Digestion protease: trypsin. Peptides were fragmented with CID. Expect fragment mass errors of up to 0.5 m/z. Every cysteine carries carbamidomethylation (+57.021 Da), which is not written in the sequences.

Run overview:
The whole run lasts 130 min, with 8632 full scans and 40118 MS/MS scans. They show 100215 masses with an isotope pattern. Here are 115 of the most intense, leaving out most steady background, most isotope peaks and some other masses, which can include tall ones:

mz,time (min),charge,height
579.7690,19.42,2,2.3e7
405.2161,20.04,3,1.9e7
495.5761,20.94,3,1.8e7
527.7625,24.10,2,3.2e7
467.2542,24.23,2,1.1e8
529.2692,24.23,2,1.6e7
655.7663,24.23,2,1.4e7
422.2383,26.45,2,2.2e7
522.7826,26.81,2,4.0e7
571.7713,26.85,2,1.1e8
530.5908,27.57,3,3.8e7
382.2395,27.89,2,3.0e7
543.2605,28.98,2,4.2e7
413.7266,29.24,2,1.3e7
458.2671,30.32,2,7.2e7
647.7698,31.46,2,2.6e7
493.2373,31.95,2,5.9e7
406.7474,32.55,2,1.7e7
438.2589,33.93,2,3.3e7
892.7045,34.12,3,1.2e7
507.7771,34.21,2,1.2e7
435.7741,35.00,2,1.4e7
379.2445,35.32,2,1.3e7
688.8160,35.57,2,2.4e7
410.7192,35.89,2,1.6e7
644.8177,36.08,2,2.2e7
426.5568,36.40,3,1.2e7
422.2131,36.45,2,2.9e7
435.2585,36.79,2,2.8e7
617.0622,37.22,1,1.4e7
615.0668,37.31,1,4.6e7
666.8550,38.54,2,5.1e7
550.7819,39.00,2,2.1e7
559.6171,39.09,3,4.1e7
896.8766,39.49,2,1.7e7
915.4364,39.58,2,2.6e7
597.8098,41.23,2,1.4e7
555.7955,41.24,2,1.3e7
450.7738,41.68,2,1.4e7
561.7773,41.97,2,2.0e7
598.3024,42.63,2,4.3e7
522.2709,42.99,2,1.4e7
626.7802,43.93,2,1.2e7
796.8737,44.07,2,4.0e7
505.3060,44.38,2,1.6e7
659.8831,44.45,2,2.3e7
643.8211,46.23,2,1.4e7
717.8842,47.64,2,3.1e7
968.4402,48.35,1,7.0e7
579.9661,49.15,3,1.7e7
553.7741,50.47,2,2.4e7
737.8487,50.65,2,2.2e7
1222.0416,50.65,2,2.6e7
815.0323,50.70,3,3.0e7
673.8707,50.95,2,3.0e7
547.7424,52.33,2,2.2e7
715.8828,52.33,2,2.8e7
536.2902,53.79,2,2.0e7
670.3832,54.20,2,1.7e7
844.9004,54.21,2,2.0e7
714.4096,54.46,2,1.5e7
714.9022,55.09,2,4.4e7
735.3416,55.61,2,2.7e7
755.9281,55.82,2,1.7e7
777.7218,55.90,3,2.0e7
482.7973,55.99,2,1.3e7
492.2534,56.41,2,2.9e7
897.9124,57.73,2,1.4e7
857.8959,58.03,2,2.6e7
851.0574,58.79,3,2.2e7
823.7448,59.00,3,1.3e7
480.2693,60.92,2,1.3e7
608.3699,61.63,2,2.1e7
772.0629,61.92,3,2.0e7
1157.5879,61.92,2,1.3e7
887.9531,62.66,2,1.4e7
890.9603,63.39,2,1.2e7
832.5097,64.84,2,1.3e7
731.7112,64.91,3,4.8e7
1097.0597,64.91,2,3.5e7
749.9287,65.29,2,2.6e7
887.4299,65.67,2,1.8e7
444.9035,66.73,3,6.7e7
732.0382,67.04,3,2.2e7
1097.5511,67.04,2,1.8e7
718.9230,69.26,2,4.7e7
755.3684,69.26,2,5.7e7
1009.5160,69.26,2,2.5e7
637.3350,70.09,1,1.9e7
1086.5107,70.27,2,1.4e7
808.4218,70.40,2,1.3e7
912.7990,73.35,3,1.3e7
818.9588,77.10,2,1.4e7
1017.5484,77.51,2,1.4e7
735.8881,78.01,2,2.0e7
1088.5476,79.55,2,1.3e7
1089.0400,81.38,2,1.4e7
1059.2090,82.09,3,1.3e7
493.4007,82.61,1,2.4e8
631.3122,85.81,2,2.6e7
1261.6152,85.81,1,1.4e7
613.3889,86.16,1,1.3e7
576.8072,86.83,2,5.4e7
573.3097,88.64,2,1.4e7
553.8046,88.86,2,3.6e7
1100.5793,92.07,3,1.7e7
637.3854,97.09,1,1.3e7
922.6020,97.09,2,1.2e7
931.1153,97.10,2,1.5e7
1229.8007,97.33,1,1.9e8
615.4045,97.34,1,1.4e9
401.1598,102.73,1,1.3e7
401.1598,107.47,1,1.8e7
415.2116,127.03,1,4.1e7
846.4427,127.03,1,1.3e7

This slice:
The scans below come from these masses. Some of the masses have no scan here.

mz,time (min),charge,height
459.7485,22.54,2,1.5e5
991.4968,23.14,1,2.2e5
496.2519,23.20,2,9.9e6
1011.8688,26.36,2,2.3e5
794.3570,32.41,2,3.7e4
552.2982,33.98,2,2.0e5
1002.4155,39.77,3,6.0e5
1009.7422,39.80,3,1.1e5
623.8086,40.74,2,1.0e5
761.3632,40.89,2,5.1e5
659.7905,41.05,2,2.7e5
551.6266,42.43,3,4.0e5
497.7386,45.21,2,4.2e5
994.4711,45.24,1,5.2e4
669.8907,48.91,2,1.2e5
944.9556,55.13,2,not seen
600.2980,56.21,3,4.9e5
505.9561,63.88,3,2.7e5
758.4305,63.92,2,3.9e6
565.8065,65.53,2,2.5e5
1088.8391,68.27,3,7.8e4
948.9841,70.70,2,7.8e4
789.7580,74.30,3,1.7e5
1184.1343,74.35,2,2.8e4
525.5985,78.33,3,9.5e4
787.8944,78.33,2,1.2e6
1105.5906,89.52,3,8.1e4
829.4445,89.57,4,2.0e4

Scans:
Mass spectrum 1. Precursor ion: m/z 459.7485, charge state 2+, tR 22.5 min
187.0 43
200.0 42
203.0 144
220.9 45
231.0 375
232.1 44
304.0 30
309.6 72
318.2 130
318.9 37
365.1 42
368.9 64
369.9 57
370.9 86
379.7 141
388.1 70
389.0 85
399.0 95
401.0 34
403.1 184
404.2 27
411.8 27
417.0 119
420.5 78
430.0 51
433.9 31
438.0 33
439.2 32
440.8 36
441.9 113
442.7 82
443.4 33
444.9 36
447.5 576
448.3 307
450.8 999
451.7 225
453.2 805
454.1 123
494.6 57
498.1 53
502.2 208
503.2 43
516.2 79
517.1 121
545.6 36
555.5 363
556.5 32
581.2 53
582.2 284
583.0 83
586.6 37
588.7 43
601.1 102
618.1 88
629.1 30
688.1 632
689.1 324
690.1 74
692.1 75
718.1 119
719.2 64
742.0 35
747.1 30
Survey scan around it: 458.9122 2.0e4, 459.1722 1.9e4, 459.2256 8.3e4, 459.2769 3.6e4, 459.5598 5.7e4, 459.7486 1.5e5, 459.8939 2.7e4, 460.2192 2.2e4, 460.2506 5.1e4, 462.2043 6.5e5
Ranking:
1. TESVVVER	0.95
Annotation:
187.0 43 none
200.0 42 none
203.0 144 a2
220.9 45 none
231.0 375 b2
232.1 44 none
304.0 30 y2
309.6 72 none
318.2 130 b3
318.9 37 none
365.1 42 none
368.9 64 none
369.9 57 none
370.9 86 none
379.7 141 none
388.1 70 none
389.0 85 none
399.0 95 b4-H2O
401.0 34 none
403.1 184 y3
404.2 27 y3 13C
411.8 27 none
417.0 119 b4
420.5 78 none
430.0 51 none
433.9 31 none
438.0 33 none
439.2 32 none
440.8 36 none
441.9 113 none
442.7 82 none
443.4 33 none
444.9 36 none
447.5 576 none
448.3 307 none
450.8 999 prec-H2O++
451.7 225 none
453.2 805 none
454.1 123 none
494.6 57 none
498.1 53 b5-H2O
502.2 208 y4
503.2 43 y4 13C
516.2 79 b5
517.1 121 none
545.6 36 none
555.5 363 none
556.5 32 none
581.2 53 none
582.2 284 none
583.0 83 none
586.6 37 none
588.7 43 none
601.1 102 y5
618.1 88 none
629.1 30 none
688.1 632 y6
689.1 324 y6 13C
690.1 74 none
692.1 75 none
718.1 119 none
719.2 64 none
742.0 35 none
747.1 30 none

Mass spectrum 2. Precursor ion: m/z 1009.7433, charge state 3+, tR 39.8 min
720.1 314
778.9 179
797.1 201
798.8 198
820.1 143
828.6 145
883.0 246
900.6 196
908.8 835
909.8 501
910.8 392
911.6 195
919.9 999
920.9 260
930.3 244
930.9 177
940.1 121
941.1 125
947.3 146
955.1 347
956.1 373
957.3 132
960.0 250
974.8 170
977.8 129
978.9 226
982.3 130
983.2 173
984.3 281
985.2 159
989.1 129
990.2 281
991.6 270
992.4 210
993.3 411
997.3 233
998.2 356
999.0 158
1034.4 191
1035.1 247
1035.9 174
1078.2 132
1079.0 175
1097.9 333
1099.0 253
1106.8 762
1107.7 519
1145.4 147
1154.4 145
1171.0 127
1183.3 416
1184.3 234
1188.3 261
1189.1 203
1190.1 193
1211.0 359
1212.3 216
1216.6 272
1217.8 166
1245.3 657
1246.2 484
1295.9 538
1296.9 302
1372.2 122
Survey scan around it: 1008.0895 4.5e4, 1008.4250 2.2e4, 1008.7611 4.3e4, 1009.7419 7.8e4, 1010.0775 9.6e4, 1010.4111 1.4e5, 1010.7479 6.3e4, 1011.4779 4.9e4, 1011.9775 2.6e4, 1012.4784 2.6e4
Ranking:
1. YGSETGGYGSTEPGQYGSETGGYGSTEGNR with a sodium ion in place of a proton (+21.982 Da); the site is not settled	0.40
Annotation:
720.1 314 y7
778.9 179 none
797.1 201 b8-H2O
798.8 198 none
820.1 143 none
828.6 145 b16++
883.0 246 y8
900.6 196 b18++
908.8 835 y18++
909.8 501 none
910.8 392 none
911.6 195 none
919.9 999 none
920.9 260 none
930.3 244 none
930.9 177 none
940.1 121 y9
941.1 125 b10-H2O
947.3 146 none
955.1 347 none
956.1 373 none
957.3 132 none
960.0 250 none
974.8 170 none
977.8 129 none
978.9 226 none
982.3 130 none
983.2 173 none
984.3 281 y19++
985.2 159 none
989.1 129 none
990.2 281 none
991.6 270 none
992.4 210 none
993.3 411 none
997.3 233 y10
998.2 356 none
999.0 158 none
1034.4 191 none
1035.1 247 none
1035.9 174 none
1078.2 132 none
1079.0 175 none
1097.9 333 none
1099.0 253 none
1106.8 762 y22++
1107.7 519 none
1145.4 147 none
1154.4 145 b23++
1171.0 127 none
1183.3 416 none
1184.3 234 none
1188.3 261 y23++
1189.1 203 none
1190.1 193 none
1211.0 359 none
1212.3 216 none
1216.6 272 none
1217.8 166 none
1245.3 657 y25++
1246.2 484 none
1295.9 538 y26++
1296.9 302 none
1372.2 122 none

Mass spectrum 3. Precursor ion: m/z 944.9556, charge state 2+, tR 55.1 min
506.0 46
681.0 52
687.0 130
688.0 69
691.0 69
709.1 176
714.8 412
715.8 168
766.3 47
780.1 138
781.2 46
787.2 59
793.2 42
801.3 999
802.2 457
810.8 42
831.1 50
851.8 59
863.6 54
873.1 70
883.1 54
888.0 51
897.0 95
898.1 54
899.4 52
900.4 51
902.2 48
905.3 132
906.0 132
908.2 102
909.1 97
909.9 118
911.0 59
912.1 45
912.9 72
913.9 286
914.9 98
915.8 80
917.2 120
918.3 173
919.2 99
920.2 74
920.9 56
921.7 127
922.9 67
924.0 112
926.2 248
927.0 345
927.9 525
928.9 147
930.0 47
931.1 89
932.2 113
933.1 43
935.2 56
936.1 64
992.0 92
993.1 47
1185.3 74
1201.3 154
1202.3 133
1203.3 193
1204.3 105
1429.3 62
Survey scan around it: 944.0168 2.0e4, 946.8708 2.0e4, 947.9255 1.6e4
Ranking: no reliable match

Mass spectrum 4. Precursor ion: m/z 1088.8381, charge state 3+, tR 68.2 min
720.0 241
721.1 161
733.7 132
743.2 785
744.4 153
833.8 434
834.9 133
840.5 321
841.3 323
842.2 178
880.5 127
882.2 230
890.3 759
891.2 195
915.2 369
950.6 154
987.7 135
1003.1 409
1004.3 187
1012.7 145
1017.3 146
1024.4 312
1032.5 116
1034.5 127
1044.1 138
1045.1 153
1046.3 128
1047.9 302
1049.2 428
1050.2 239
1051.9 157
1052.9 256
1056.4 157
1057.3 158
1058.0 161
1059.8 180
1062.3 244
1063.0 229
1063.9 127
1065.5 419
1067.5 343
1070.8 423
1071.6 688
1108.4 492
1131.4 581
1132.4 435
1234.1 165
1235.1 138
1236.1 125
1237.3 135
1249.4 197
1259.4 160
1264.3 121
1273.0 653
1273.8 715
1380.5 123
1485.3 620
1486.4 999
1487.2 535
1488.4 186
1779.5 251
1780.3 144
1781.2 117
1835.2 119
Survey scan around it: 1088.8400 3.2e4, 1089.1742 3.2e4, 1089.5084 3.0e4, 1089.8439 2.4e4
Ranking:
1. RLDDAYSDIPAFMNAVPEKQPDAPDDVTSS	0.90
Annotation:
720.0 241 y7
721.1 161 none
733.7 132 none
743.2 785 y14++
744.4 153 none
833.8 434 none
834.9 133 none
840.5 321 none
841.3 323 b15++
842.2 178 none
880.5 127 none
882.2 230 none
890.3 759 b16++
891.2 195 none
915.2 369 none
950.6 154 y18++
987.7 135 none
1003.1 409 y10
1004.3 187 none
1012.7 145 none
1017.3 146 none
1024.4 312 y19++
1032.5 116 none
1034.5 127 none
1044.1 138 none
1045.1 153 none
1046.3 128 none
1047.9 302 none
1049.2 428 b9
1050.2 239 b9 13C
1051.9 157 none
1052.9 256 none
1056.4 157 none
1057.3 158 none
1058.0 161 none
1059.8 180 y20++
1062.3 244 none
1063.0 229 none
1063.9 127 none
1065.5 419 none
1067.5 343 b19++
1070.8 423 none
1071.6 688 none
1108.4 492 y21++
1131.4 581 b20++ or y11
1132.4 435 none
1234.1 165 none
1235.1 138 none
1236.1 125 none
1237.3 135 b22++
1249.4 197 none
1259.4 160 y12
1264.3 121 none
1273.0 653 b23++
1273.8 715 none
1380.5 123 none
1485.3 620 y14
1486.4 999 b27++
1487.2 535 none
1488.4 186 none
1779.5 251 b16
1780.3 144 b16 13C
1781.2 117 none
1835.2 119 none

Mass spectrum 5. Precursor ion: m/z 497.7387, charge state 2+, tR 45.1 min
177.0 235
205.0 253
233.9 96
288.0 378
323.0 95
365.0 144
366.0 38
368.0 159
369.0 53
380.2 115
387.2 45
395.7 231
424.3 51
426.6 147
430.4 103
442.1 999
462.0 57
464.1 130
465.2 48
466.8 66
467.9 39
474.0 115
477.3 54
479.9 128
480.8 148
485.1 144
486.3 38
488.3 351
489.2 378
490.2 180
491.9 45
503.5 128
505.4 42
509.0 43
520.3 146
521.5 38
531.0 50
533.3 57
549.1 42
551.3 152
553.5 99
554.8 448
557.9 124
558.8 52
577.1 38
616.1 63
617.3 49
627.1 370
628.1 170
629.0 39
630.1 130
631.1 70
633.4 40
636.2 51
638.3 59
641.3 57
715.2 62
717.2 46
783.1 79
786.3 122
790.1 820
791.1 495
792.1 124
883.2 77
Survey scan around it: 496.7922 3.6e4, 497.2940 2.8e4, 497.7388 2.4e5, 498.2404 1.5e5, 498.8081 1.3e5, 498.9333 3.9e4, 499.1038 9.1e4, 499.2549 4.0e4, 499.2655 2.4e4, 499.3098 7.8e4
Ranking:
1. GFYYVSMK	0.95
Annotation:
177.0 235 a2
205.0 253 b2
233.9 96 none
288.0 378 none
323.0 95 none
365.0 144 y3
366.0 38 y3 13C
368.0 159 b3
369.0 53 b3 13C
380.2 115 none
387.2 45 none
395.7 231 y6++
424.3 51 none
426.6 147 none
430.4 103 none
442.1 999 none
462.0 57 none
464.1 130 y4
465.2 48 y4 13C
466.8 66 none
467.9 39 none
474.0 115 none
477.3 54 none
479.9 128 none
480.8 148 none
485.1 144 none
486.3 38 none
488.3 351 prec-H2O++
489.2 378 none
490.2 180 none
491.9 45 none
503.5 128 none
505.4 42 none
509.0 43 none
520.3 146 none
521.5 38 none
531.0 50 b4
533.3 57 none
549.1 42 none
551.3 152 none
553.5 99 none
554.8 448 none
557.9 124 none
558.8 52 none
577.1 38 none
616.1 63 none
617.3 49 none
627.1 370 y5
628.1 170 y5 13C
629.0 39 none
630.1 130 b5
631.1 70 b5 13C
633.4 40 none
636.2 51 none
638.3 59 none
641.3 57 none
715.2 62 none
717.2 46 b6
783.1 79 none
786.3 122 none
790.1 820 y6
791.1 495 y6 13C
792.1 124 none
883.2 77 none

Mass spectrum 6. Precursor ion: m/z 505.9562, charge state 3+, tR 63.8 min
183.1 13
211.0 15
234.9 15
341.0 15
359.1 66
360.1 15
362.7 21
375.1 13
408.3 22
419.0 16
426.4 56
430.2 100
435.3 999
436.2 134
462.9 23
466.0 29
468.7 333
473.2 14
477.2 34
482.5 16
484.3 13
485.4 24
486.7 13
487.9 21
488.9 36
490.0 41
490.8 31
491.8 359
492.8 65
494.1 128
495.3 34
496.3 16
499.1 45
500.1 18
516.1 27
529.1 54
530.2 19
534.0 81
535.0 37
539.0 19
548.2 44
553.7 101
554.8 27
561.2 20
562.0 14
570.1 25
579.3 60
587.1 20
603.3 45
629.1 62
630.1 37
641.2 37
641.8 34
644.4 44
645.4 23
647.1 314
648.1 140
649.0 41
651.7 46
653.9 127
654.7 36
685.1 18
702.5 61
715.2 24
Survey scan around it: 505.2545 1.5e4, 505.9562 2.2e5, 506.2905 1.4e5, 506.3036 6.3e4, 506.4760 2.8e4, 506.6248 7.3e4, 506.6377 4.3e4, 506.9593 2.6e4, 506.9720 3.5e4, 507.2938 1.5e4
Ranking:
1. AYSVLIPDQGIALR	0.90
Annotation:
183.1 13 none
211.0 15 none
234.9 15 none
341.0 15 none
359.1 66 y3
360.1 15 y3 13C
362.7 21 none
375.1 13 none
408.3 22 none
419.0 16 none
426.4 56 none
430.2 100 b8++
435.3 999 y8++
436.2 134 none
462.9 23 none
466.0 29 none
468.7 333 none
473.2 14 none
477.2 34 none
482.5 16 none
484.3 13 none
485.4 24 none
486.7 13 none
487.9 21 none
488.9 36 none
490.0 41 none
490.8 31 none
491.8 359 y9++
492.8 65 none
494.1 128 b9++
495.3 34 none
496.3 16 none
499.1 45 none
500.1 18 none
516.1 27 b5-H2O
529.1 54 y5
530.2 19 y5 13C
534.0 81 b5
535.0 37 b5 13C
539.0 19 none
548.2 44 y10++
553.7 101 none
554.8 27 none
561.2 20 none
562.0 14 none
570.1 25 none
579.3 60 none
587.1 20 none
603.3 45 none
629.1 62 none
630.1 37 none
641.2 37 y12++
641.8 34 none
644.4 44 none
645.4 23 none
647.1 314 b6
648.1 140 b6 13C
649.0 41 none
651.7 46 none
653.9 127 none
654.7 36 none
685.1 18 none
702.5 61 none
715.2 24 none

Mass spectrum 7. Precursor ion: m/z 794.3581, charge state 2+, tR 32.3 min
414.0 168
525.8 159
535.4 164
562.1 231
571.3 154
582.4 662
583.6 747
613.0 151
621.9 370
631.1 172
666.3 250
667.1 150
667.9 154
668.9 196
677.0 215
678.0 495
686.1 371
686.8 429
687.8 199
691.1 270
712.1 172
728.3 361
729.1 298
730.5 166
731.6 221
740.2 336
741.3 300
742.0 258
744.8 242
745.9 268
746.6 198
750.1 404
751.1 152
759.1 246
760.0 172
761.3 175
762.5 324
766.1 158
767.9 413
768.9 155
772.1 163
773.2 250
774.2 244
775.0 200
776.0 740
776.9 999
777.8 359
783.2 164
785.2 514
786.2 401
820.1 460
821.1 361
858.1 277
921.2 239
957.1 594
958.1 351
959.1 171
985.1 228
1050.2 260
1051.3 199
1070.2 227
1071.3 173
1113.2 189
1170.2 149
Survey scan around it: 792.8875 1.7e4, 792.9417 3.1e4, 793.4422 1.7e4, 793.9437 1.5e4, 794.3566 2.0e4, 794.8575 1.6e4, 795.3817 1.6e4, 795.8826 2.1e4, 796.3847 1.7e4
Ranking:
1. TDETALHEELCNR	0.99
Annotation:
414.0 168 none
525.8 159 none
535.4 164 none
562.1 231 y4
571.3 154 y9++
582.4 662 none
583.6 747 none
613.0 151 none
621.9 370 y10++
631.1 172 b6
666.3 250 none
667.1 150 none
667.9 154 none
668.9 196 none
677.0 215 none
678.0 495 none
686.1 371 y11++
686.8 429 none
687.8 199 none
691.1 270 y5
712.1 172 none
728.3 361 none
729.1 298 none
730.5 166 none
731.6 221 none
740.2 336 none
741.3 300 none
742.0 258 none
744.8 242 none
745.9 268 none
746.6 198 none
750.1 404 b7-H2O
751.1 152 b7-H2O 13C
759.1 246 none
760.0 172 none
761.3 175 none
762.5 324 none
766.1 158 none
767.9 413 b7
768.9 155 b7 13C
772.1 163 none
773.2 250 none
774.2 244 none
775.0 200 none
776.0 740 none
776.9 999 none
777.8 359 none
783.2 164 none
785.2 514 prec-H2O++
786.2 401 none
820.1 460 y6
821.1 361 none
858.1 277 none
921.2 239 none
957.1 594 y7
958.1 351 y7 13C
959.1 171 none
985.1 228 none
1050.2 260 none
1051.3 199 none
1070.2 227 y8
1071.3 173 y8 13C
1113.2 189 none
1170.2 149 none

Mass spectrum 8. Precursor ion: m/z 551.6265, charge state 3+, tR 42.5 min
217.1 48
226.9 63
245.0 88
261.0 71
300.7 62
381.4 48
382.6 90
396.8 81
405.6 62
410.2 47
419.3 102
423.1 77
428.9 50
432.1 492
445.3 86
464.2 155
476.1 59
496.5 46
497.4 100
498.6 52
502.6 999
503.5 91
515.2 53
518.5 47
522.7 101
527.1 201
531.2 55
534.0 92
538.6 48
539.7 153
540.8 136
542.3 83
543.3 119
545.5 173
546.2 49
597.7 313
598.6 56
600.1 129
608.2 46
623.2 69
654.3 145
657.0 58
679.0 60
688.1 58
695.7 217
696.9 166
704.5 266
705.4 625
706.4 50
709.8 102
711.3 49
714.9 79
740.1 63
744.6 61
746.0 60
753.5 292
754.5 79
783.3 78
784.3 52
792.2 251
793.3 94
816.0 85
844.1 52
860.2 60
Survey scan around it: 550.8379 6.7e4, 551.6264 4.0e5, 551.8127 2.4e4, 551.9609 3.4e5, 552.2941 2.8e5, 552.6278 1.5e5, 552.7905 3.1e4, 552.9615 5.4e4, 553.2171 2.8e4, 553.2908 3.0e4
Ranking:
1. FPTLVTHQEPLENK	0.99
Annotation:
217.1 48 a2
226.9 63 none
245.0 88 b2
261.0 71 y2
300.7 62 none
381.4 48 none
382.6 90 none
396.8 81 none
405.6 62 none
410.2 47 none
419.3 102 none
423.1 77 none
428.9 50 none
432.1 492 none
445.3 86 none
464.2 155 none
476.1 59 none
496.5 46 none
497.4 100 none
498.6 52 none
502.6 999 y13+++
503.5 91 none
515.2 53 none
518.5 47 none
522.7 101 none
527.1 201 b9++
531.2 55 none
534.0 92 none
538.6 48 none
539.7 153 none
540.8 136 none
542.3 83 none
543.3 119 none
545.5 173 none
546.2 49 none
597.7 313 y10++
598.6 56 none
600.1 129 none
608.2 46 none
623.2 69 none
654.3 145 y11++
657.0 58 none
679.0 60 none
688.1 58 none
695.7 217 none
696.9 166 none
704.5 266 none
705.4 625 y12++
706.4 50 none
709.8 102 none
711.3 49 none
714.9 79 none
740.1 63 none
744.6 61 none
746.0 60 none
753.5 292 y13++
754.5 79 none
783.3 78 none
784.3 52 none
792.2 251 none
793.3 94 none
816.0 85 none
844.1 52 none
860.2 60 none

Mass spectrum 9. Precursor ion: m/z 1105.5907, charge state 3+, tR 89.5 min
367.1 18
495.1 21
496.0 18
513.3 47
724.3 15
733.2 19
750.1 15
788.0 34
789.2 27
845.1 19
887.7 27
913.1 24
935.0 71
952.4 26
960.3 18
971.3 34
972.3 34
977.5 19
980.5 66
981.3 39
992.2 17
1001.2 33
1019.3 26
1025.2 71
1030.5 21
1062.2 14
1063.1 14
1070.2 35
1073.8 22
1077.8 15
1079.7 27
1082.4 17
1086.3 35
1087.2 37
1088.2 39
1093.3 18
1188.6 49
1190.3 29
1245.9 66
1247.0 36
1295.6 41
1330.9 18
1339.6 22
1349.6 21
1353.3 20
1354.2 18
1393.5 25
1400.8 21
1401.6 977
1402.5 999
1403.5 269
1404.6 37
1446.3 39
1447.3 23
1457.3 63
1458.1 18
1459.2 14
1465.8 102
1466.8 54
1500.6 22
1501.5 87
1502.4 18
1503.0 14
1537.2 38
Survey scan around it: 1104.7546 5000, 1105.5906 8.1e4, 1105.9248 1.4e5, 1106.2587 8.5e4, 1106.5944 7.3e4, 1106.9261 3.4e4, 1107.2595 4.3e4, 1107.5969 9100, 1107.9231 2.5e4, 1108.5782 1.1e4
Ranking:
1. ELAAQPDVDGFLVGGASLKPEFIDIINSATVK	0.99
Annotation:
367.1 18 none
495.1 21 none
496.0 18 none
513.3 47 b5
724.3 15 none
733.2 19 none
750.1 15 none
788.0 34 y14++
789.2 27 none
845.1 19 none
887.7 27 none
913.1 24 none
935.0 71 none
952.4 26 y18++
960.3 18 none
971.3 34 none
972.3 34 none
977.5 19 none
980.5 66 y19++
981.3 39 none
992.2 17 none
1001.2 33 none
1019.3 26 none
1025.2 71 none
1030.5 21 none
1062.2 14 none
1063.1 14 none
1070.2 35 none
1073.8 22 y10
1077.8 15 none
1079.7 27 none
1082.4 17 none
1086.3 35 none
1087.2 37 none
1088.2 39 none
1093.3 18 none
1188.6 49 y23++
1190.3 29 none
1245.9 66 none
1247.0 36 none
1295.6 41 y25++
1330.9 18 none
1339.6 22 none
1349.6 21 y12
1353.3 20 y26++
1354.2 18 none
1393.5 25 none
1400.8 21 none
1401.6 977 y27++
1402.5 999 none
1403.5 269 none
1404.6 37 none
1446.3 39 none
1447.3 23 none
1457.3 63 none
1458.1 18 none
1459.2 14 none
1465.8 102 y28++
1466.8 54 none
1500.6 22 none
1501.5 87 y29++
1502.4 18 none
1503.0 14 none
1537.2 38 none

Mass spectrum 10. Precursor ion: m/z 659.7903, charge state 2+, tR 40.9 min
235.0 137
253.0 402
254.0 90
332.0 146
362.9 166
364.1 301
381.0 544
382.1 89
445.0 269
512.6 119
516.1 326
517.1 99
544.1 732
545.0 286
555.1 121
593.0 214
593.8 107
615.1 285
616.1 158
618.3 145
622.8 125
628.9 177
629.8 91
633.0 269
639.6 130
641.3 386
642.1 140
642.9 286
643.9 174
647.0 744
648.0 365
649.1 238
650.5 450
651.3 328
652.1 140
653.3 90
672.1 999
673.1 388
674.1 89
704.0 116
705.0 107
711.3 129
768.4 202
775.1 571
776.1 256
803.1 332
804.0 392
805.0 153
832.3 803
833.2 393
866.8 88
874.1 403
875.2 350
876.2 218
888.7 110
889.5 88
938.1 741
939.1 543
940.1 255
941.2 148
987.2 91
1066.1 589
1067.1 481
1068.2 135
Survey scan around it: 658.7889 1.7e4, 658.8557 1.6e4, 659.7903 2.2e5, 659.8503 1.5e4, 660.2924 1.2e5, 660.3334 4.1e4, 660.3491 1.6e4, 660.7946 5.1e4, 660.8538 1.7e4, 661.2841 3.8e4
Ranking:
1. DSEIAMGAYQPH	0.99
Annotation:
235.0 137 none
253.0 402 y2
254.0 90 none
332.0 146 b3
362.9 166 y3-H2O
364.1 301 none
381.0 544 y3
382.1 89 y3 13C
445.0 269 b4
512.6 119 none
516.1 326 b5
517.1 99 b5 13C
544.1 732 y4
545.0 286 y4 13C
555.1 121 none
593.0 214 none
593.8 107 none
615.1 285 y5
616.1 158 none
618.3 145 none
622.8 125 none
628.9 177 none
629.8 91 none
633.0 269 none
639.6 130 none
641.3 386 none
642.1 140 none
642.9 286 none
643.9 174 none
647.0 744 b6
648.0 365 b6 13C
649.1 238 none
650.5 450 prec-H2O++
651.3 328 none
652.1 140 none
653.3 90 none
672.1 999 y6
673.1 388 y6 13C
674.1 89 none
704.0 116 b7
705.0 107 none
711.3 129 none
768.4 202 none
775.1 571 b8
776.1 256 b8 13C
803.1 332 y7
804.0 392 none
805.0 153 none
832.3 803 none
833.2 393 none
866.8 88 none
874.1 403 y8
875.2 350 none
876.2 218 none
888.7 110 none
889.5 88 none
938.1 741 b9
939.1 543 b9 13C
940.1 255 none
941.2 148 none
987.2 91 y9
1066.1 589 b10
1067.1 481 b10 13C
1068.2 135 none

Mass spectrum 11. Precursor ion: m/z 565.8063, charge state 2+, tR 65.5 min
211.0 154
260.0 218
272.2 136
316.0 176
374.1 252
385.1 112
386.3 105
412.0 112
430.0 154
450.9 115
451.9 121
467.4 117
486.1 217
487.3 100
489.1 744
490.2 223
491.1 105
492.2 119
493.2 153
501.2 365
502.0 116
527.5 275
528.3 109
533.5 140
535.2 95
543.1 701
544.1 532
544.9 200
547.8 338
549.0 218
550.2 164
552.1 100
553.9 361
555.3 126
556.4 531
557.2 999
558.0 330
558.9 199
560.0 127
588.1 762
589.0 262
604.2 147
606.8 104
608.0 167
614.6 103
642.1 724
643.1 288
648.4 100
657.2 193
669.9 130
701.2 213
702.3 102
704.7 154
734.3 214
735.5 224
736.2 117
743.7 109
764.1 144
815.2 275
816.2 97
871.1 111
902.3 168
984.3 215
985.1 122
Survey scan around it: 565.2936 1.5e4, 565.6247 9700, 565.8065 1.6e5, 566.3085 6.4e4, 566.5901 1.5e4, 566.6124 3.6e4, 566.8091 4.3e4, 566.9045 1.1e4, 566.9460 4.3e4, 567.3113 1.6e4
Ranking:
1. DEAINVAASLK	0.90
Annotation:
211.0 154 none
260.0 218 y2
272.2 136 none
316.0 176 b3
374.1 252 none
385.1 112 none
386.3 105 none
412.0 112 none
430.0 154 none
450.9 115 none
451.9 121 none
467.4 117 none
486.1 217 none
487.3 100 none
489.1 744 y5
490.2 223 y5 13C
491.1 105 none
492.2 119 none
493.2 153 none
501.2 365 none
502.0 116 none
527.5 275 none
528.3 109 none
533.5 140 none
535.2 95 none
543.1 701 b5
544.1 532 none
544.9 200 none
547.8 338 none
549.0 218 none
550.2 164 none
552.1 100 none
553.9 361 none
555.3 126 none
556.4 531 prec-H2O++
557.2 999 none
558.0 330 none
558.9 199 none
560.0 127 none
588.1 762 y6
589.0 262 y6 13C
604.2 147 none
606.8 104 none
608.0 167 none
614.6 103 none
642.1 724 b6
643.1 288 b6 13C
648.4 100 none
657.2 193 none
669.9 130 none
701.2 213 none
702.3 102 none
704.7 154 none
734.3 214 none
735.5 224 none
736.2 117 none
743.7 109 none
764.1 144 none
815.2 275 y8
816.2 97 y8 13C
871.1 111 b9
902.3 168 none
984.3 215 b10
985.1 122 b10 13C

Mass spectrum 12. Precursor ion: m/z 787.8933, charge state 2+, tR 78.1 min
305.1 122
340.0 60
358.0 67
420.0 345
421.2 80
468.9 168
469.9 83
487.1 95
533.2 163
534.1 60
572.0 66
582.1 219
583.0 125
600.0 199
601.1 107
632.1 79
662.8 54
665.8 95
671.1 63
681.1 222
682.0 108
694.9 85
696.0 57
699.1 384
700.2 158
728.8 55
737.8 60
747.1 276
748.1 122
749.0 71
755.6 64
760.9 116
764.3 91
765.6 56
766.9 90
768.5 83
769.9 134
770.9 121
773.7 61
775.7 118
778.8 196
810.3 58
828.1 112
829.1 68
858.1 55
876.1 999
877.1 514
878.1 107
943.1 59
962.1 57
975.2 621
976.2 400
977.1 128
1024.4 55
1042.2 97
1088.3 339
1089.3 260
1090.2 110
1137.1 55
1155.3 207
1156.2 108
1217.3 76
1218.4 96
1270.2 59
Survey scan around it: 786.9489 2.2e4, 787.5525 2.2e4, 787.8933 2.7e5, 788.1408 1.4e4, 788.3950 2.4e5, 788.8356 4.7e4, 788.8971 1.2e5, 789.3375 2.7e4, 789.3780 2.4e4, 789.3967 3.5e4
Ranking:
1. EDLELVEDVLDSAK	0.99
Annotation:
305.1 122 y3
340.0 60 b3-H2O
358.0 67 b3
420.0 345 y4
421.2 80 y4 13C
468.9 168 b4-H2O
469.9 83 none
487.1 95 b4
533.2 163 y5
534.1 60 y5 13C
572.0 66 a5
582.1 219 b5-H2O
583.0 125 none
600.0 199 b5
601.1 107 none
632.1 79 y6
662.8 54 none
665.8 95 y12++
671.1 63 a6
681.1 222 b6-H2O
682.0 108 b6-H2O 13C
694.9 85 none
696.0 57 none
699.1 384 b6
700.2 158 b6 13C
728.8 55 none
737.8 60 none
747.1 276 y7
748.1 122 y7 13C
749.0 71 none
755.6 64 none
760.9 116 none
764.3 91 none
765.6 56 none
766.9 90 none
768.5 83 none
769.9 134 none
770.9 121 none
773.7 61 none
775.7 118 none
778.8 196 prec-H2O++
810.3 58 b7-H2O
828.1 112 b7
829.1 68 b7 13C
858.1 55 y8-H2O
876.1 999 y8
877.1 514 y8 13C
878.1 107 none
943.1 59 b8
962.1 57 none
975.2 621 y9
976.2 400 y9 13C
977.1 128 none
1024.4 55 b9-H2O
1042.2 97 b9
1088.3 339 y10
1089.3 260 y10 13C
1090.2 110 none
1137.1 55 none
1155.3 207 b10
1156.2 108 b10 13C
1217.3 76 y11
1218.4 96 none
1270.2 59 b11

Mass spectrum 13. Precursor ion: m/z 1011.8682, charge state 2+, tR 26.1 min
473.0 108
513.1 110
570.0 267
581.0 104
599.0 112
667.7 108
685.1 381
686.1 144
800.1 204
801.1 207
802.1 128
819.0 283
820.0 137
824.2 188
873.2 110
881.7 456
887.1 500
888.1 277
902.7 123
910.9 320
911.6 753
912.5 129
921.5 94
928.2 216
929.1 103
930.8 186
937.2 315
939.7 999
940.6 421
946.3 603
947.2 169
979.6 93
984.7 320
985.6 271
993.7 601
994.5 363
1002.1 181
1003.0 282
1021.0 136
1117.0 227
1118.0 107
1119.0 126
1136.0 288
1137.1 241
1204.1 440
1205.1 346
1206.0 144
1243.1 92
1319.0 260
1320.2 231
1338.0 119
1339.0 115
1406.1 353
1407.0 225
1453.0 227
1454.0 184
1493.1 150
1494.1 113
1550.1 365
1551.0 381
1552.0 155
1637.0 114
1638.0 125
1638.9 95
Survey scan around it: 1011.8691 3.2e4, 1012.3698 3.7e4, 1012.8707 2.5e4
Ranking:
1. SGGPSSSGSDSDDSDDGHDEL	0.75
2. SGGPSSGSSDSDDSDDGHDEL	0.15
More than one sequence is compatible with the scan.
Annotation for the first candidate:
473.0 108 b6
513.1 110 y4
570.0 267 y5
581.0 104 none
599.0 112 b8-H2O
667.7 108 none
685.1 381 y6
686.1 144 none
800.1 204 y7
801.1 207 none
802.1 128 none
819.0 283 b10
820.0 137 b10 13C
824.2 188 none
873.2 110 none
881.7 456 b19++
887.1 500 y8
888.1 277 y8 13C
902.7 123 none
910.9 320 none
911.6 753 y18++
912.5 129 none
921.5 94 none
928.2 216 none
929.1 103 none
930.8 186 none
937.2 315 none
939.7 999 y19++
940.6 421 none
946.3 603 b20++
947.2 169 none
979.6 93 none
984.7 320 none
985.6 271 none
993.7 601 none
994.5 363 none
1002.1 181 y9
1003.0 282 none
1021.0 136 b12
1117.0 227 y10
1118.0 107 none
1119.0 126 none
1136.0 288 b13
1137.1 241 b13 13C
1204.1 440 y11
1205.1 346 y11 13C
1206.0 144 none
1243.1 92 none
1319.0 260 y12
1320.2 231 none
1338.0 119 b15
1339.0 115 b15 13C
1406.1 353 y13
1407.0 225 y13 13C
1453.0 227 b16
1454.0 184 b16 13C
1493.1 150 none
1494.1 113 none
1550.1 365 y15
1551.0 381 y15 13C
1552.0 155 none
1637.0 114 none
1638.0 125 none
1638.9 95 none

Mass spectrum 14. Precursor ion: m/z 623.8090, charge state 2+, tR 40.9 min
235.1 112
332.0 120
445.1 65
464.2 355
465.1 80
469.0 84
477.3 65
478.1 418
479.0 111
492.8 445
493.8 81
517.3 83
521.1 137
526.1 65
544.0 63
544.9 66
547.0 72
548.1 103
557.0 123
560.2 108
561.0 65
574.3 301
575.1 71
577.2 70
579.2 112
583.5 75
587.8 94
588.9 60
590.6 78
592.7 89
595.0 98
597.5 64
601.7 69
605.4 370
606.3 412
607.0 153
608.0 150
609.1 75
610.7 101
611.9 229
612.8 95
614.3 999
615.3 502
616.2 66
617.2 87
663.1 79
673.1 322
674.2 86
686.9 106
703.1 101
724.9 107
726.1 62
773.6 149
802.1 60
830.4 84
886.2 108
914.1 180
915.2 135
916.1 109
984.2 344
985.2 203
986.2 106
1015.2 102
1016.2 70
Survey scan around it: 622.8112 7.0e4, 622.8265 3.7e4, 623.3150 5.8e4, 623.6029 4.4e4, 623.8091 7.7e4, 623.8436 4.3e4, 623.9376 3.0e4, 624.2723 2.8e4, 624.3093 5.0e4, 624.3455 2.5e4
Ranking:
1. ACENVLDIANK	0.99
Annotation:
235.1 112 none
332.0 120 y3
445.1 65 y4
464.2 355 none
465.1 80 none
469.0 84 none
477.3 65 none
478.1 418 none
479.0 111 none
492.8 445 none
493.8 81 none
517.3 83 none
521.1 137 none
526.1 65 none
544.0 63 none
544.9 66 none
547.0 72 none
548.1 103 none
557.0 123 b5-NH3
560.2 108 y5
561.0 65 none
574.3 301 b5
575.1 71 b5 13C
577.2 70 none
579.2 112 none
583.5 75 none
587.8 94 none
588.9 60 none
590.6 78 none
592.7 89 none
595.0 98 none
597.5 64 none
601.7 69 none
605.4 370 none
606.3 412 none
607.0 153 none
608.0 150 none
609.1 75 none
610.7 101 none
611.9 229 none
612.8 95 none
614.3 999 prec-H2O++
615.3 502 none
616.2 66 none
617.2 87 none
663.1 79 none
673.1 322 y6
674.2 86 y6 13C
686.9 106 b6
703.1 101 none
724.9 107 none
726.1 62 none
773.6 149 none
802.1 60 b7
830.4 84 none
886.2 108 y8
914.1 180 none
915.2 135 none
916.1 109 none
984.2 344 none
985.2 203 none
986.2 106 none
1015.2 102 y9
1016.2 70 y9 13C

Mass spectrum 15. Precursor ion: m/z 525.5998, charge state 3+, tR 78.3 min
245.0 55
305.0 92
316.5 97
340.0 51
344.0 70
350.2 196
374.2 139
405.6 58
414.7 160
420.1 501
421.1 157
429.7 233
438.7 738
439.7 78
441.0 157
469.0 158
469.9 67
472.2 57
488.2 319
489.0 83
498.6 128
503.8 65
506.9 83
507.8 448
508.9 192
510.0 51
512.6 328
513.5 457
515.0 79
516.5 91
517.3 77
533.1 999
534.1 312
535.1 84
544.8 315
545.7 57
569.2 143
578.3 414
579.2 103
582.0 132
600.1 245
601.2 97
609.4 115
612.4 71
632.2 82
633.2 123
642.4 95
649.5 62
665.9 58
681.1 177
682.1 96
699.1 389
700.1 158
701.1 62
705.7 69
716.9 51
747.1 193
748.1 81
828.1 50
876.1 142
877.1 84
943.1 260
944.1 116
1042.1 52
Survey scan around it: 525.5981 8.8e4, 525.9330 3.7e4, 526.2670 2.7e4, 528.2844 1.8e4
Same neutral mass as scan 12, in a different charge state and at about the same time. Recurring here: scan 12's b9, y3, y4, y5, y6, y7, y8 and y12++.
Ranking:
1. EDLELVEDVLDSAK	0.99
Annotation:
245.0 55 b2
305.0 92 y3
316.5 97 y6++
340.0 51 b3-H2O
344.0 70 none
350.2 196 none
374.2 139 y7++
405.6 58 b7-H2O++
414.7 160 b7++
420.1 501 y4
421.1 157 y4 13C
429.7 233 none
438.7 738 y8++
439.7 78 none
441.0 157 none
469.0 158 b4-H2O
469.9 67 b4-H2O 13C
472.2 57 b8++
488.2 319 y9++
489.0 83 none
498.6 128 none
503.8 65 none
506.9 83 none
507.8 448 none
508.9 192 none
510.0 51 none
512.6 328 b9-H2O++
513.5 457 none
515.0 79 y5-H2O
516.5 91 none
517.3 77 none
533.1 999 y5
534.1 312 y5 13C
535.1 84 none
544.8 315 y10++
545.7 57 none
569.2 143 b10-H2O++
578.3 414 b10++
579.2 103 none
582.0 132 b5-H2O
600.1 245 b5
601.2 97 b5 13C
609.4 115 y11++
612.4 71 none
632.2 82 y6
633.2 123 none
642.4 95 none
649.5 62 none
665.9 58 y12++
681.1 177 b6-H2O
682.1 96 b6-H2O 13C
699.1 389 b6
700.1 158 b6 13C
701.1 62 none
705.7 69 b13-H2O++
716.9 51 none
747.1 193 y7
748.1 81 y7 13C
828.1 50 b7
876.1 142 y8
877.1 84 y8 13C
943.1 260 b8
944.1 116 b8 13C
1042.1 52 b9

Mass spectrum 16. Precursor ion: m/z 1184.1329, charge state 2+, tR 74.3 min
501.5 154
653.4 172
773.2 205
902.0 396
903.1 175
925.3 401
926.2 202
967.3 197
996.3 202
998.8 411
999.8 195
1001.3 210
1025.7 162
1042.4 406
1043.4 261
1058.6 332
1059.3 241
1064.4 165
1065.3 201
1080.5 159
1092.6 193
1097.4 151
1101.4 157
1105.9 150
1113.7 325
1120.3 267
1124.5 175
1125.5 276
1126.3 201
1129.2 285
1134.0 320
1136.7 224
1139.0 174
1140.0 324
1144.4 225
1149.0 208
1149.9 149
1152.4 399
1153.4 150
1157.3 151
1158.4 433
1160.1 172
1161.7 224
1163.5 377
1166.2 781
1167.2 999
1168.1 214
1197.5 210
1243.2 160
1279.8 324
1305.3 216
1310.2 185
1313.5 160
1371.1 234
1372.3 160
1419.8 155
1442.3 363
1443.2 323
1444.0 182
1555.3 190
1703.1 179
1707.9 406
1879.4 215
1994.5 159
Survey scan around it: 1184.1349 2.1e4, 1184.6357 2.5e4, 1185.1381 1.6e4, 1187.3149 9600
Ranking:
1. ALVSPACLIAQNAGVEGEVIVEK	0.99
Annotation:
501.5 154 none
653.4 172 none
773.2 205 y7
902.0 396 y8
903.1 175 y8 13C
925.3 401 b9
926.2 202 b9 13C
967.3 197 none
996.3 202 b10
998.8 411 y19++
999.8 195 none
1001.3 210 y9
1025.7 162 none
1042.4 406 y20++
1043.4 261 none
1058.6 332 y10
1059.3 241 none
1064.4 165 none
1065.3 201 none
1080.5 159 none
1092.6 193 none
1097.4 151 none
1101.4 157 none
1105.9 150 none
1113.7 325 none
1120.3 267 none
1124.5 175 b11
1125.5 276 none
1126.3 201 none
1129.2 285 y11
1134.0 320 none
1136.7 224 none
1139.0 174 none
1140.0 324 none
1144.4 225 none
1149.0 208 none
1149.9 149 none
1152.4 399 none
1153.4 150 none
1157.3 151 none
1158.4 433 none
1160.1 172 none
1161.7 224 none
1163.5 377 none
1166.2 781 none
1167.2 999 none
1168.1 214 none
1197.5 210 none
1243.2 160 y12
1279.8 324 none
1305.3 216 none
1310.2 185 none
1313.5 160 none
1371.1 234 none
1372.3 160 none
1419.8 155 none
1442.3 363 y14
1443.2 323 y14 13C
1444.0 182 none
1555.3 190 none
1703.1 179 none
1707.9 406 none
1879.4 215 none
1994.5 159 none

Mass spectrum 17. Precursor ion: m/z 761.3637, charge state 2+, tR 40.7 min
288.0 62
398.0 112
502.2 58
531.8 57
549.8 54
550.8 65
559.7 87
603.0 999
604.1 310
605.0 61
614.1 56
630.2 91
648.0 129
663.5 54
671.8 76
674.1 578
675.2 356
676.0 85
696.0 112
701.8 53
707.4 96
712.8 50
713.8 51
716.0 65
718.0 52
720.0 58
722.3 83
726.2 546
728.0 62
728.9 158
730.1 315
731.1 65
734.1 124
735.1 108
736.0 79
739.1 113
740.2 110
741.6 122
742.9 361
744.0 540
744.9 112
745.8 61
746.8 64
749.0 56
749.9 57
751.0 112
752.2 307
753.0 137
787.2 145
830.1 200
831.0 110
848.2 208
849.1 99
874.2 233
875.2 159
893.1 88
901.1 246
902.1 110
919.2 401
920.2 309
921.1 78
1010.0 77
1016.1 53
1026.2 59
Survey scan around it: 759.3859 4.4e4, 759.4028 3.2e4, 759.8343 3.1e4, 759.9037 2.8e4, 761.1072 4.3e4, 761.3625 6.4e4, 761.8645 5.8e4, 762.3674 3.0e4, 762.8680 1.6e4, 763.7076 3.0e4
Ranking:
1. TAFEAGASLAPEDSR	0.99
Annotation:
288.0 62 none
398.0 112 none
502.2 58 none
531.8 57 none
549.8 54 none
550.8 65 none
559.7 87 none
603.0 999 y5
604.1 310 y5 13C
605.0 61 none
614.1 56 none
630.2 91 none
648.0 129 b7
663.5 54 none
671.8 76 none
674.1 578 y6
675.2 356 none
676.0 85 none
696.0 112 none
701.8 53 none
707.4 96 none
712.8 50 none
713.8 51 none
716.0 65 none
718.0 52 none
720.0 58 none
722.3 83 none
726.2 546 none
728.0 62 none
728.9 158 none
730.1 315 none
731.1 65 none
734.1 124 none
735.1 108 none
736.0 79 none
739.1 113 none
740.2 110 none
741.6 122 none
742.9 361 none
744.0 540 none
744.9 112 none
745.8 61 none
746.8 64 none
749.0 56 none
749.9 57 none
751.0 112 none
752.2 307 prec-H2O++
753.0 137 none
787.2 145 y7
830.1 200 b9-H2O
831.0 110 b9-H2O 13C
848.2 208 b9
849.1 99 b9 13C
874.2 233 y8
875.2 159 y8 13C
893.1 88 none
901.1 246 none
902.1 110 none
919.2 401 b10
920.2 309 none
921.1 78 none
1010.0 77 none
1016.1 53 b11
1026.2 59 none

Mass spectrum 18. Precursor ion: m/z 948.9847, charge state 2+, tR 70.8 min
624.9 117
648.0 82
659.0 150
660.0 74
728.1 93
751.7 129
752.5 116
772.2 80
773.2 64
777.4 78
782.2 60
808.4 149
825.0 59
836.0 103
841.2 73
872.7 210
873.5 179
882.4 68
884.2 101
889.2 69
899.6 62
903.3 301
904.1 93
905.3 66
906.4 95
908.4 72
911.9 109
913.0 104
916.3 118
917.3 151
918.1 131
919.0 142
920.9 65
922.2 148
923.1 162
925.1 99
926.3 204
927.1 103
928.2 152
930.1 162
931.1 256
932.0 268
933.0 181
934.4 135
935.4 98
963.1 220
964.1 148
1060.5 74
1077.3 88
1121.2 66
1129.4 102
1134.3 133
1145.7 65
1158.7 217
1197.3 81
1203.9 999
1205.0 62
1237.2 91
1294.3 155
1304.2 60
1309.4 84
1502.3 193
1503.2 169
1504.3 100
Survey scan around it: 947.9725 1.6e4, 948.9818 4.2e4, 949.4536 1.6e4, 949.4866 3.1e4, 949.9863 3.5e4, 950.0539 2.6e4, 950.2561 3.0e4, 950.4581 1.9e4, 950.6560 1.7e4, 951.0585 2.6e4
Ranking:
1. APILPTNNLPENFDWR	0.40
Annotation:
624.9 117 none
648.0 82 none
659.0 150 none
660.0 74 none
728.1 93 none
751.7 129 y12++
752.5 116 none
772.2 80 none
773.2 64 none
777.4 78 none
782.2 60 none
808.4 149 y13++
825.0 59 none
836.0 103 none
841.2 73 none
872.7 210 none
873.5 179 none
882.4 68 none
884.2 101 none
889.2 69 none
899.6 62 none
903.3 301 none
904.1 93 none
905.3 66 none
906.4 95 none
908.4 72 none
911.9 109 none
913.0 104 none
916.3 118 b9-H2O
917.3 151 b9-NH3
918.1 131 none
919.0 142 none
920.9 65 none
922.2 148 none
923.1 162 none
925.1 99 none
926.3 204 none
927.1 103 none
928.2 152 none
930.1 162 none
931.1 256 none
932.0 268 none
933.0 181 none
934.4 135 b9
935.4 98 b9 13C
963.1 220 y7
964.1 148 y7 13C
1060.5 74 none
1077.3 88 none
1121.2 66 none
1129.4 102 none
1134.3 133 none
1145.7 65 none
1158.7 217 none
1197.3 81 none
1203.9 999 none
1205.0 62 none
1237.2 91 none
1294.3 155 none
1304.2 60 y10
1309.4 84 none
1502.3 193 y12
1503.2 169 y12 13C
1504.3 100 none

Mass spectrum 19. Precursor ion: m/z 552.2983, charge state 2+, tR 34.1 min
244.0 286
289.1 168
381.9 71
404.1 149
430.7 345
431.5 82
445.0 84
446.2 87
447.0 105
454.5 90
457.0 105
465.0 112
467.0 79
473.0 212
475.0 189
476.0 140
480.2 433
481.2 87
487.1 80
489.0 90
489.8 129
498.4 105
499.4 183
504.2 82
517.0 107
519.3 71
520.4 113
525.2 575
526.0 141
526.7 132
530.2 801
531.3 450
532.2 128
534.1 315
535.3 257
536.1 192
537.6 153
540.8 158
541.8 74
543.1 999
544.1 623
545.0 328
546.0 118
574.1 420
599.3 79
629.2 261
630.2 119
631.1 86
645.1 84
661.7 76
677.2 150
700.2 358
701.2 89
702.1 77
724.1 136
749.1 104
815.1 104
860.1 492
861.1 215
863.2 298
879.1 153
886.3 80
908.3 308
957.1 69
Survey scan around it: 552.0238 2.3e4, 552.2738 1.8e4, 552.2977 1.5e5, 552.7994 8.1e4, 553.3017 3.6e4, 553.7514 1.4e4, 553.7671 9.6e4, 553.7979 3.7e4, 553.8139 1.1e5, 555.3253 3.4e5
Ranking:
1. SGVCAVGALAAK	0.99
Annotation:
244.0 286 b3
289.1 168 y3
381.9 71 none
404.1 149 b4
430.7 345 y9++
431.5 82 none
445.0 84 none
446.2 87 none
447.0 105 a5
454.5 90 none
457.0 105 b5-H2O
465.0 112 none
467.0 79 none
473.0 212 y5
475.0 189 b5
476.0 140 none
480.2 433 y10++
481.2 87 none
487.1 80 none
489.0 90 none
489.8 129 none
498.4 105 none
499.4 183 none
504.2 82 none
517.0 107 none
519.3 71 none
520.4 113 none
525.2 575 none
526.0 141 none
526.7 132 none
530.2 801 y6
531.3 450 none
532.2 128 none
534.1 315 none
535.3 257 none
536.1 192 none
537.6 153 none
540.8 158 none
541.8 74 none
543.1 999 prec-H2O++
544.1 623 none
545.0 328 none
546.0 118 none
574.1 420 b6
599.3 79 none
629.2 261 y7
630.2 119 y7 13C
631.1 86 none
645.1 84 none
661.7 76 none
677.2 150 none
700.2 358 y8
701.2 89 y8 13C
702.1 77 none
724.1 136 none
749.1 104 none
815.1 104 b9
860.1 492 y9
861.1 215 y9 13C
863.2 298 none
879.1 153 none
886.3 80 b10
908.3 308 none
957.1 69 b11

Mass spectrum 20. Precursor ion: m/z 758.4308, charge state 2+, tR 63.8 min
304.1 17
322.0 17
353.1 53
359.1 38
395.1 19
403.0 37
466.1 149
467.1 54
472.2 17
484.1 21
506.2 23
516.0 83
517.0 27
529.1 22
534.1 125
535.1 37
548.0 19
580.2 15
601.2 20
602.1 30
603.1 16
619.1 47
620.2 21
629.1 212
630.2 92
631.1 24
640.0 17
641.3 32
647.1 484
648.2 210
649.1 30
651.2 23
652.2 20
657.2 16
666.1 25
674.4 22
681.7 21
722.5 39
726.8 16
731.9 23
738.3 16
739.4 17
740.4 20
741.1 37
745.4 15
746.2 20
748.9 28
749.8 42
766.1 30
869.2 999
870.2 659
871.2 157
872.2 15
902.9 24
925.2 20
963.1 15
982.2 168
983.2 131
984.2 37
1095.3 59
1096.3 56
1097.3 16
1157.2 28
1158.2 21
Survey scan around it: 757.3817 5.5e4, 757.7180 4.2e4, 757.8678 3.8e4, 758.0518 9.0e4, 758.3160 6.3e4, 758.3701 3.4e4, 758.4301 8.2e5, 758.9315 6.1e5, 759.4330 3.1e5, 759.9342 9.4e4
Same neutral mass as scan 6, at another charge and at about the same time. The peaks in common include scan 6's b5, b6, y3, y5 and y12++.
Ranking:
1. AYSVLIPDQGIALR	0.99
Annotation:
304.1 17 none
322.0 17 none
353.1 53 none
359.1 38 y3
395.1 19 none
403.0 37 b4-H2O
466.1 149 none
467.1 54 none
472.2 17 none
484.1 21 none
506.2 23 a5
516.0 83 b5-H2O
517.0 27 none
529.1 22 y5
534.1 125 b5
535.1 37 b5 13C
548.0 19 none
580.2 15 none
601.2 20 none
602.1 30 none
603.1 16 none
619.1 47 a6
620.2 21 none
629.1 212 b6-H2O
630.2 92 b6-H2O 13C
631.1 24 none
640.0 17 none
641.3 32 y12++
647.1 484 b6
648.2 210 b6 13C
649.1 30 none
651.2 23 none
652.2 20 none
657.2 16 y6
666.1 25 none
674.4 22 none
681.7 21 none
722.5 39 none
726.8 16 none
731.9 23 none
738.3 16 none
739.4 17 none
740.4 20 none
741.1 37 none
745.4 15 none
746.2 20 none
748.9 28 none
749.8 42 none
766.1 30 none
869.2 999 y8
870.2 659 y8 13C
871.2 157 none
872.2 15 none
902.9 24 none
925.2 20 none
963.1 15 none
982.2 168 y9
983.2 131 y9 13C
984.2 37 none
1095.3 59 y10
1096.3 56 none
1097.3 16 none
1157.2 28 none
1158.2 21 none

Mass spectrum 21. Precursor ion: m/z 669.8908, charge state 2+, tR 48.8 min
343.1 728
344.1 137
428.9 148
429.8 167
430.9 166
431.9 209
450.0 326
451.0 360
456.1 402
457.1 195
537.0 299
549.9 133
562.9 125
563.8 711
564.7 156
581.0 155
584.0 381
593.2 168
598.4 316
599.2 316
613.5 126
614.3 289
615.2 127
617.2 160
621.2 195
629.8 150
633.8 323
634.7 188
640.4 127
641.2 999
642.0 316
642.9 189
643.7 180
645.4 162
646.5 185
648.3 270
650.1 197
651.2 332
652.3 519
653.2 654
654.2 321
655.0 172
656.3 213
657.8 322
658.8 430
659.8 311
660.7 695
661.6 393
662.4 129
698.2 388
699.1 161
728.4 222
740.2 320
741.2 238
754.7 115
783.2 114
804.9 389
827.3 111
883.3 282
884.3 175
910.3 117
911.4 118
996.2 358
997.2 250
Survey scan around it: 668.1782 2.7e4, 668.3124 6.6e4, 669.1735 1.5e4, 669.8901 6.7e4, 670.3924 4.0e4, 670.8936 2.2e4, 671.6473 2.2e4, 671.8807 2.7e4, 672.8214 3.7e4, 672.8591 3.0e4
Ranking:
1. LVSEGLVGQLPAR	0.99
Annotation:
343.1 728 y3
344.1 137 none
428.9 148 none
429.8 167 none
430.9 166 none
431.9 209 none
450.0 326 none
451.0 360 none
456.1 402 y4
457.1 195 none
537.0 299 none
549.9 133 none
562.9 125 none
563.8 711 y11++
564.7 156 none
581.0 155 none
584.0 381 none
593.2 168 none
598.4 316 none
599.2 316 none
613.5 126 none
614.3 289 none
615.2 127 none
617.2 160 none
621.2 195 none
629.8 150 none
633.8 323 none
634.7 188 none
640.4 127 none
641.2 999 y6
642.0 316 y6 13C
642.9 189 none
643.7 180 none
645.4 162 none
646.5 185 none
648.3 270 none
650.1 197 none
651.2 332 none
652.3 519 none
653.2 654 none
654.2 321 none
655.0 172 none
656.3 213 none
657.8 322 none
658.8 430 none
659.8 311 none
660.7 695 prec-H2O++
661.6 393 none
662.4 129 none
698.2 388 b7
699.1 161 b7 13C
728.4 222 none
740.2 320 y7
741.2 238 none
754.7 115 none
783.2 114 none
804.9 389 none
827.3 111 none
883.3 282 b9
884.3 175 b9 13C
910.3 117 y9
911.4 118 none
996.2 358 b10
997.2 250 b10 13C

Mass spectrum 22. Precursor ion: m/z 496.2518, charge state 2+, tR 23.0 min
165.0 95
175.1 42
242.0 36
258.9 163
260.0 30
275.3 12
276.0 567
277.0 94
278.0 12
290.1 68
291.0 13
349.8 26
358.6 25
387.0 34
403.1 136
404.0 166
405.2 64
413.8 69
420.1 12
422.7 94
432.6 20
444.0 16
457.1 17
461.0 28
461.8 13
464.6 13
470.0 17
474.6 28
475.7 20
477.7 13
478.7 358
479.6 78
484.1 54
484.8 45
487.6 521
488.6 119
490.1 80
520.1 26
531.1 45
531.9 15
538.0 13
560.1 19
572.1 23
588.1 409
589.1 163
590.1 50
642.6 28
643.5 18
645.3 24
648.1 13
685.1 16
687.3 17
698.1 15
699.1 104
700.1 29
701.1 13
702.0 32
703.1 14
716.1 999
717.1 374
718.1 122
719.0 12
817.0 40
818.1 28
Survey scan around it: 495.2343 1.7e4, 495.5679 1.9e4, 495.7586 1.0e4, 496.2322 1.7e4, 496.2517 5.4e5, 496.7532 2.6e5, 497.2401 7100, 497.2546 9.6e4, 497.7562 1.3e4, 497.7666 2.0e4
Ranking:
1. FQQGQLDR	0.99
Annotation:
165.0 95 none
175.1 42 y1
242.0 36 none
258.9 163 b2-NH3
260.0 30 none
275.3 12 none
276.0 567 b2
277.0 94 none
278.0 12 none
290.1 68 y2
291.0 13 none
349.8 26 none
358.6 25 y6++
387.0 34 b3-NH3
403.1 136 y3
404.0 166 b3
405.2 64 b3 13C
413.8 69 none
420.1 12 none
422.7 94 y7++
432.6 20 none
444.0 16 none
457.1 17 none
461.0 28 b4
461.8 13 none
464.6 13 none
470.0 17 none
474.6 28 none
475.7 20 none
477.7 13 none
478.7 358 none
479.6 78 none
484.1 54 none
484.8 45 none
487.6 521 none
488.6 119 none
490.1 80 none
520.1 26 none
531.1 45 y4
531.9 15 y4 13C
538.0 13 none
560.1 19 none
572.1 23 b5-NH3
588.1 409 y5
589.1 163 none
590.1 50 none
642.6 28 none
643.5 18 none
645.3 24 none
648.1 13 none
685.1 16 none
687.3 17 none
698.1 15 none
699.1 104 y6-NH3
700.1 29 y6-NH3 13C
701.1 13 none
702.0 32 none
703.1 14 none
716.1 999 y6
717.1 374 y6 13C
718.1 122 none
719.0 12 none
817.0 40 none
818.1 28 none

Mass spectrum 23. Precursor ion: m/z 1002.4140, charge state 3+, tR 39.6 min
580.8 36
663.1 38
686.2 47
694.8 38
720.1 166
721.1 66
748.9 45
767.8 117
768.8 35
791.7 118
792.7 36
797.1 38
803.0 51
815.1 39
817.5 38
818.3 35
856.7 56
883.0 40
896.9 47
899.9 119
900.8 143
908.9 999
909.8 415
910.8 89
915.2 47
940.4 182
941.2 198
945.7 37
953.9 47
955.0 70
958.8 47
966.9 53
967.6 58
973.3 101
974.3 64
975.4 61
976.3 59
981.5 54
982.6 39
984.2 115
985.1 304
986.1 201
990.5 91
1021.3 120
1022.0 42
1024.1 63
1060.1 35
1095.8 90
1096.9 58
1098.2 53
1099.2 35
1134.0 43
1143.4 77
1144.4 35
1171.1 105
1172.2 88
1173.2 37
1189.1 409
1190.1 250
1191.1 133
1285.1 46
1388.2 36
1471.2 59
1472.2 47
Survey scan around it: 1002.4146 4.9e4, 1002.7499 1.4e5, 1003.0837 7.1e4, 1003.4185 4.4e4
Ranking:
1. YGSETGGYGSTEPGQYGSETGGYGSTEGNR	0.90
Annotation:
580.8 36 none
663.1 38 y6
686.2 47 none
694.8 38 none
720.1 166 y7
721.1 66 y7 13C
748.9 45 none
767.8 117 y15++
768.8 35 none
791.7 118 none
792.7 36 none
797.1 38 b8-H2O
803.0 51 none
815.1 39 b8
817.5 38 none
818.3 35 none
856.7 56 none
883.0 40 none
896.9 47 none
899.9 119 y18-H2O++
900.8 143 none
908.9 999 y18++
909.8 415 none
910.8 89 none
915.2 47 none
940.4 182 y9
941.2 198 b10-H2O
945.7 37 none
953.9 47 none
955.0 70 none
958.8 47 none
966.9 53 none
967.6 58 none
973.3 101 y19++
974.3 64 none
975.4 61 none
976.3 59 none
981.5 54 none
982.6 39 none
984.2 115 none
985.1 304 none
986.1 201 none
990.5 91 none
1021.3 120 none
1022.0 42 none
1024.1 63 none
1060.1 35 b11
1095.8 90 y22++
1096.9 58 none
1098.2 53 y11
1099.2 35 y11 13C
1134.0 43 none
1143.4 77 b23++
1144.4 35 none
1171.1 105 none
1172.2 88 none
1173.2 37 none
1189.1 409 b12
1190.1 250 b12 13C
1191.1 133 none
1285.1 46 y26++
1388.2 36 none
1471.2 59 none
1472.2 47 none

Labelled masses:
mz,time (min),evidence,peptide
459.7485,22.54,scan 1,TESVVVER
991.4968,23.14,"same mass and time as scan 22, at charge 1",FQQGQLDR
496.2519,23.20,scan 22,FQQGQLDR
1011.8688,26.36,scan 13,SGGPSSSGSDSDDSDDGHDEL (uncertain)
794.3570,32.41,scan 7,TDETALHEELCNR
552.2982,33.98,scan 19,SGVCAVGALAAK
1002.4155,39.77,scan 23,YGSETGGYGSTEPGQYGSETGGYGSTEGNR
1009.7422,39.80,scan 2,YGSETGGYGSTEPGQYGSETGGYGSTEGNR with a sodium ion in place of a proton (+21.982 Da); the site is not settled (only a guess)
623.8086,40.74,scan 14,ACENVLDIANK
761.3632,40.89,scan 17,TAFEAGASLAPEDSR
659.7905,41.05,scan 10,DSEIAMGAYQPH
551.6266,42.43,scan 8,FPTLVTHQEPLENK
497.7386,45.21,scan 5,GFYYVSMK
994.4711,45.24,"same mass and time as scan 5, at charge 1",GFYYVSMK
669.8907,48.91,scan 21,LVSEGLVGQLPAR
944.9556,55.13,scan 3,unlabelled
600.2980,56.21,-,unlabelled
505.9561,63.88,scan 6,AYSVLIPDQGIALR
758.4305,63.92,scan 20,AYSVLIPDQGIALR
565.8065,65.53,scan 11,DEAINVAASLK
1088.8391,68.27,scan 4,RLDDAYSDIPAFMNAVPEKQPDAPDDVTSS
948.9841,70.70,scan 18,APILPTNNLPENFDWR (only a guess)
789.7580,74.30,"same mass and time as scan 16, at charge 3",ALVSPACLIAQNAGVEGEVIVEK
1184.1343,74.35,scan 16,ALVSPACLIAQNAGVEGEVIVEK
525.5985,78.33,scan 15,EDLELVEDVLDSAK
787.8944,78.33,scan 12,EDLELVEDVLDSAK
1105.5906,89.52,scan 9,ELAAQPDVDGFLVGGASLKPEFIDIINSATVK
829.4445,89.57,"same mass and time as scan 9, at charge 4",ELAAQPDVDGFLVGGASLKPEFIDIINSATVK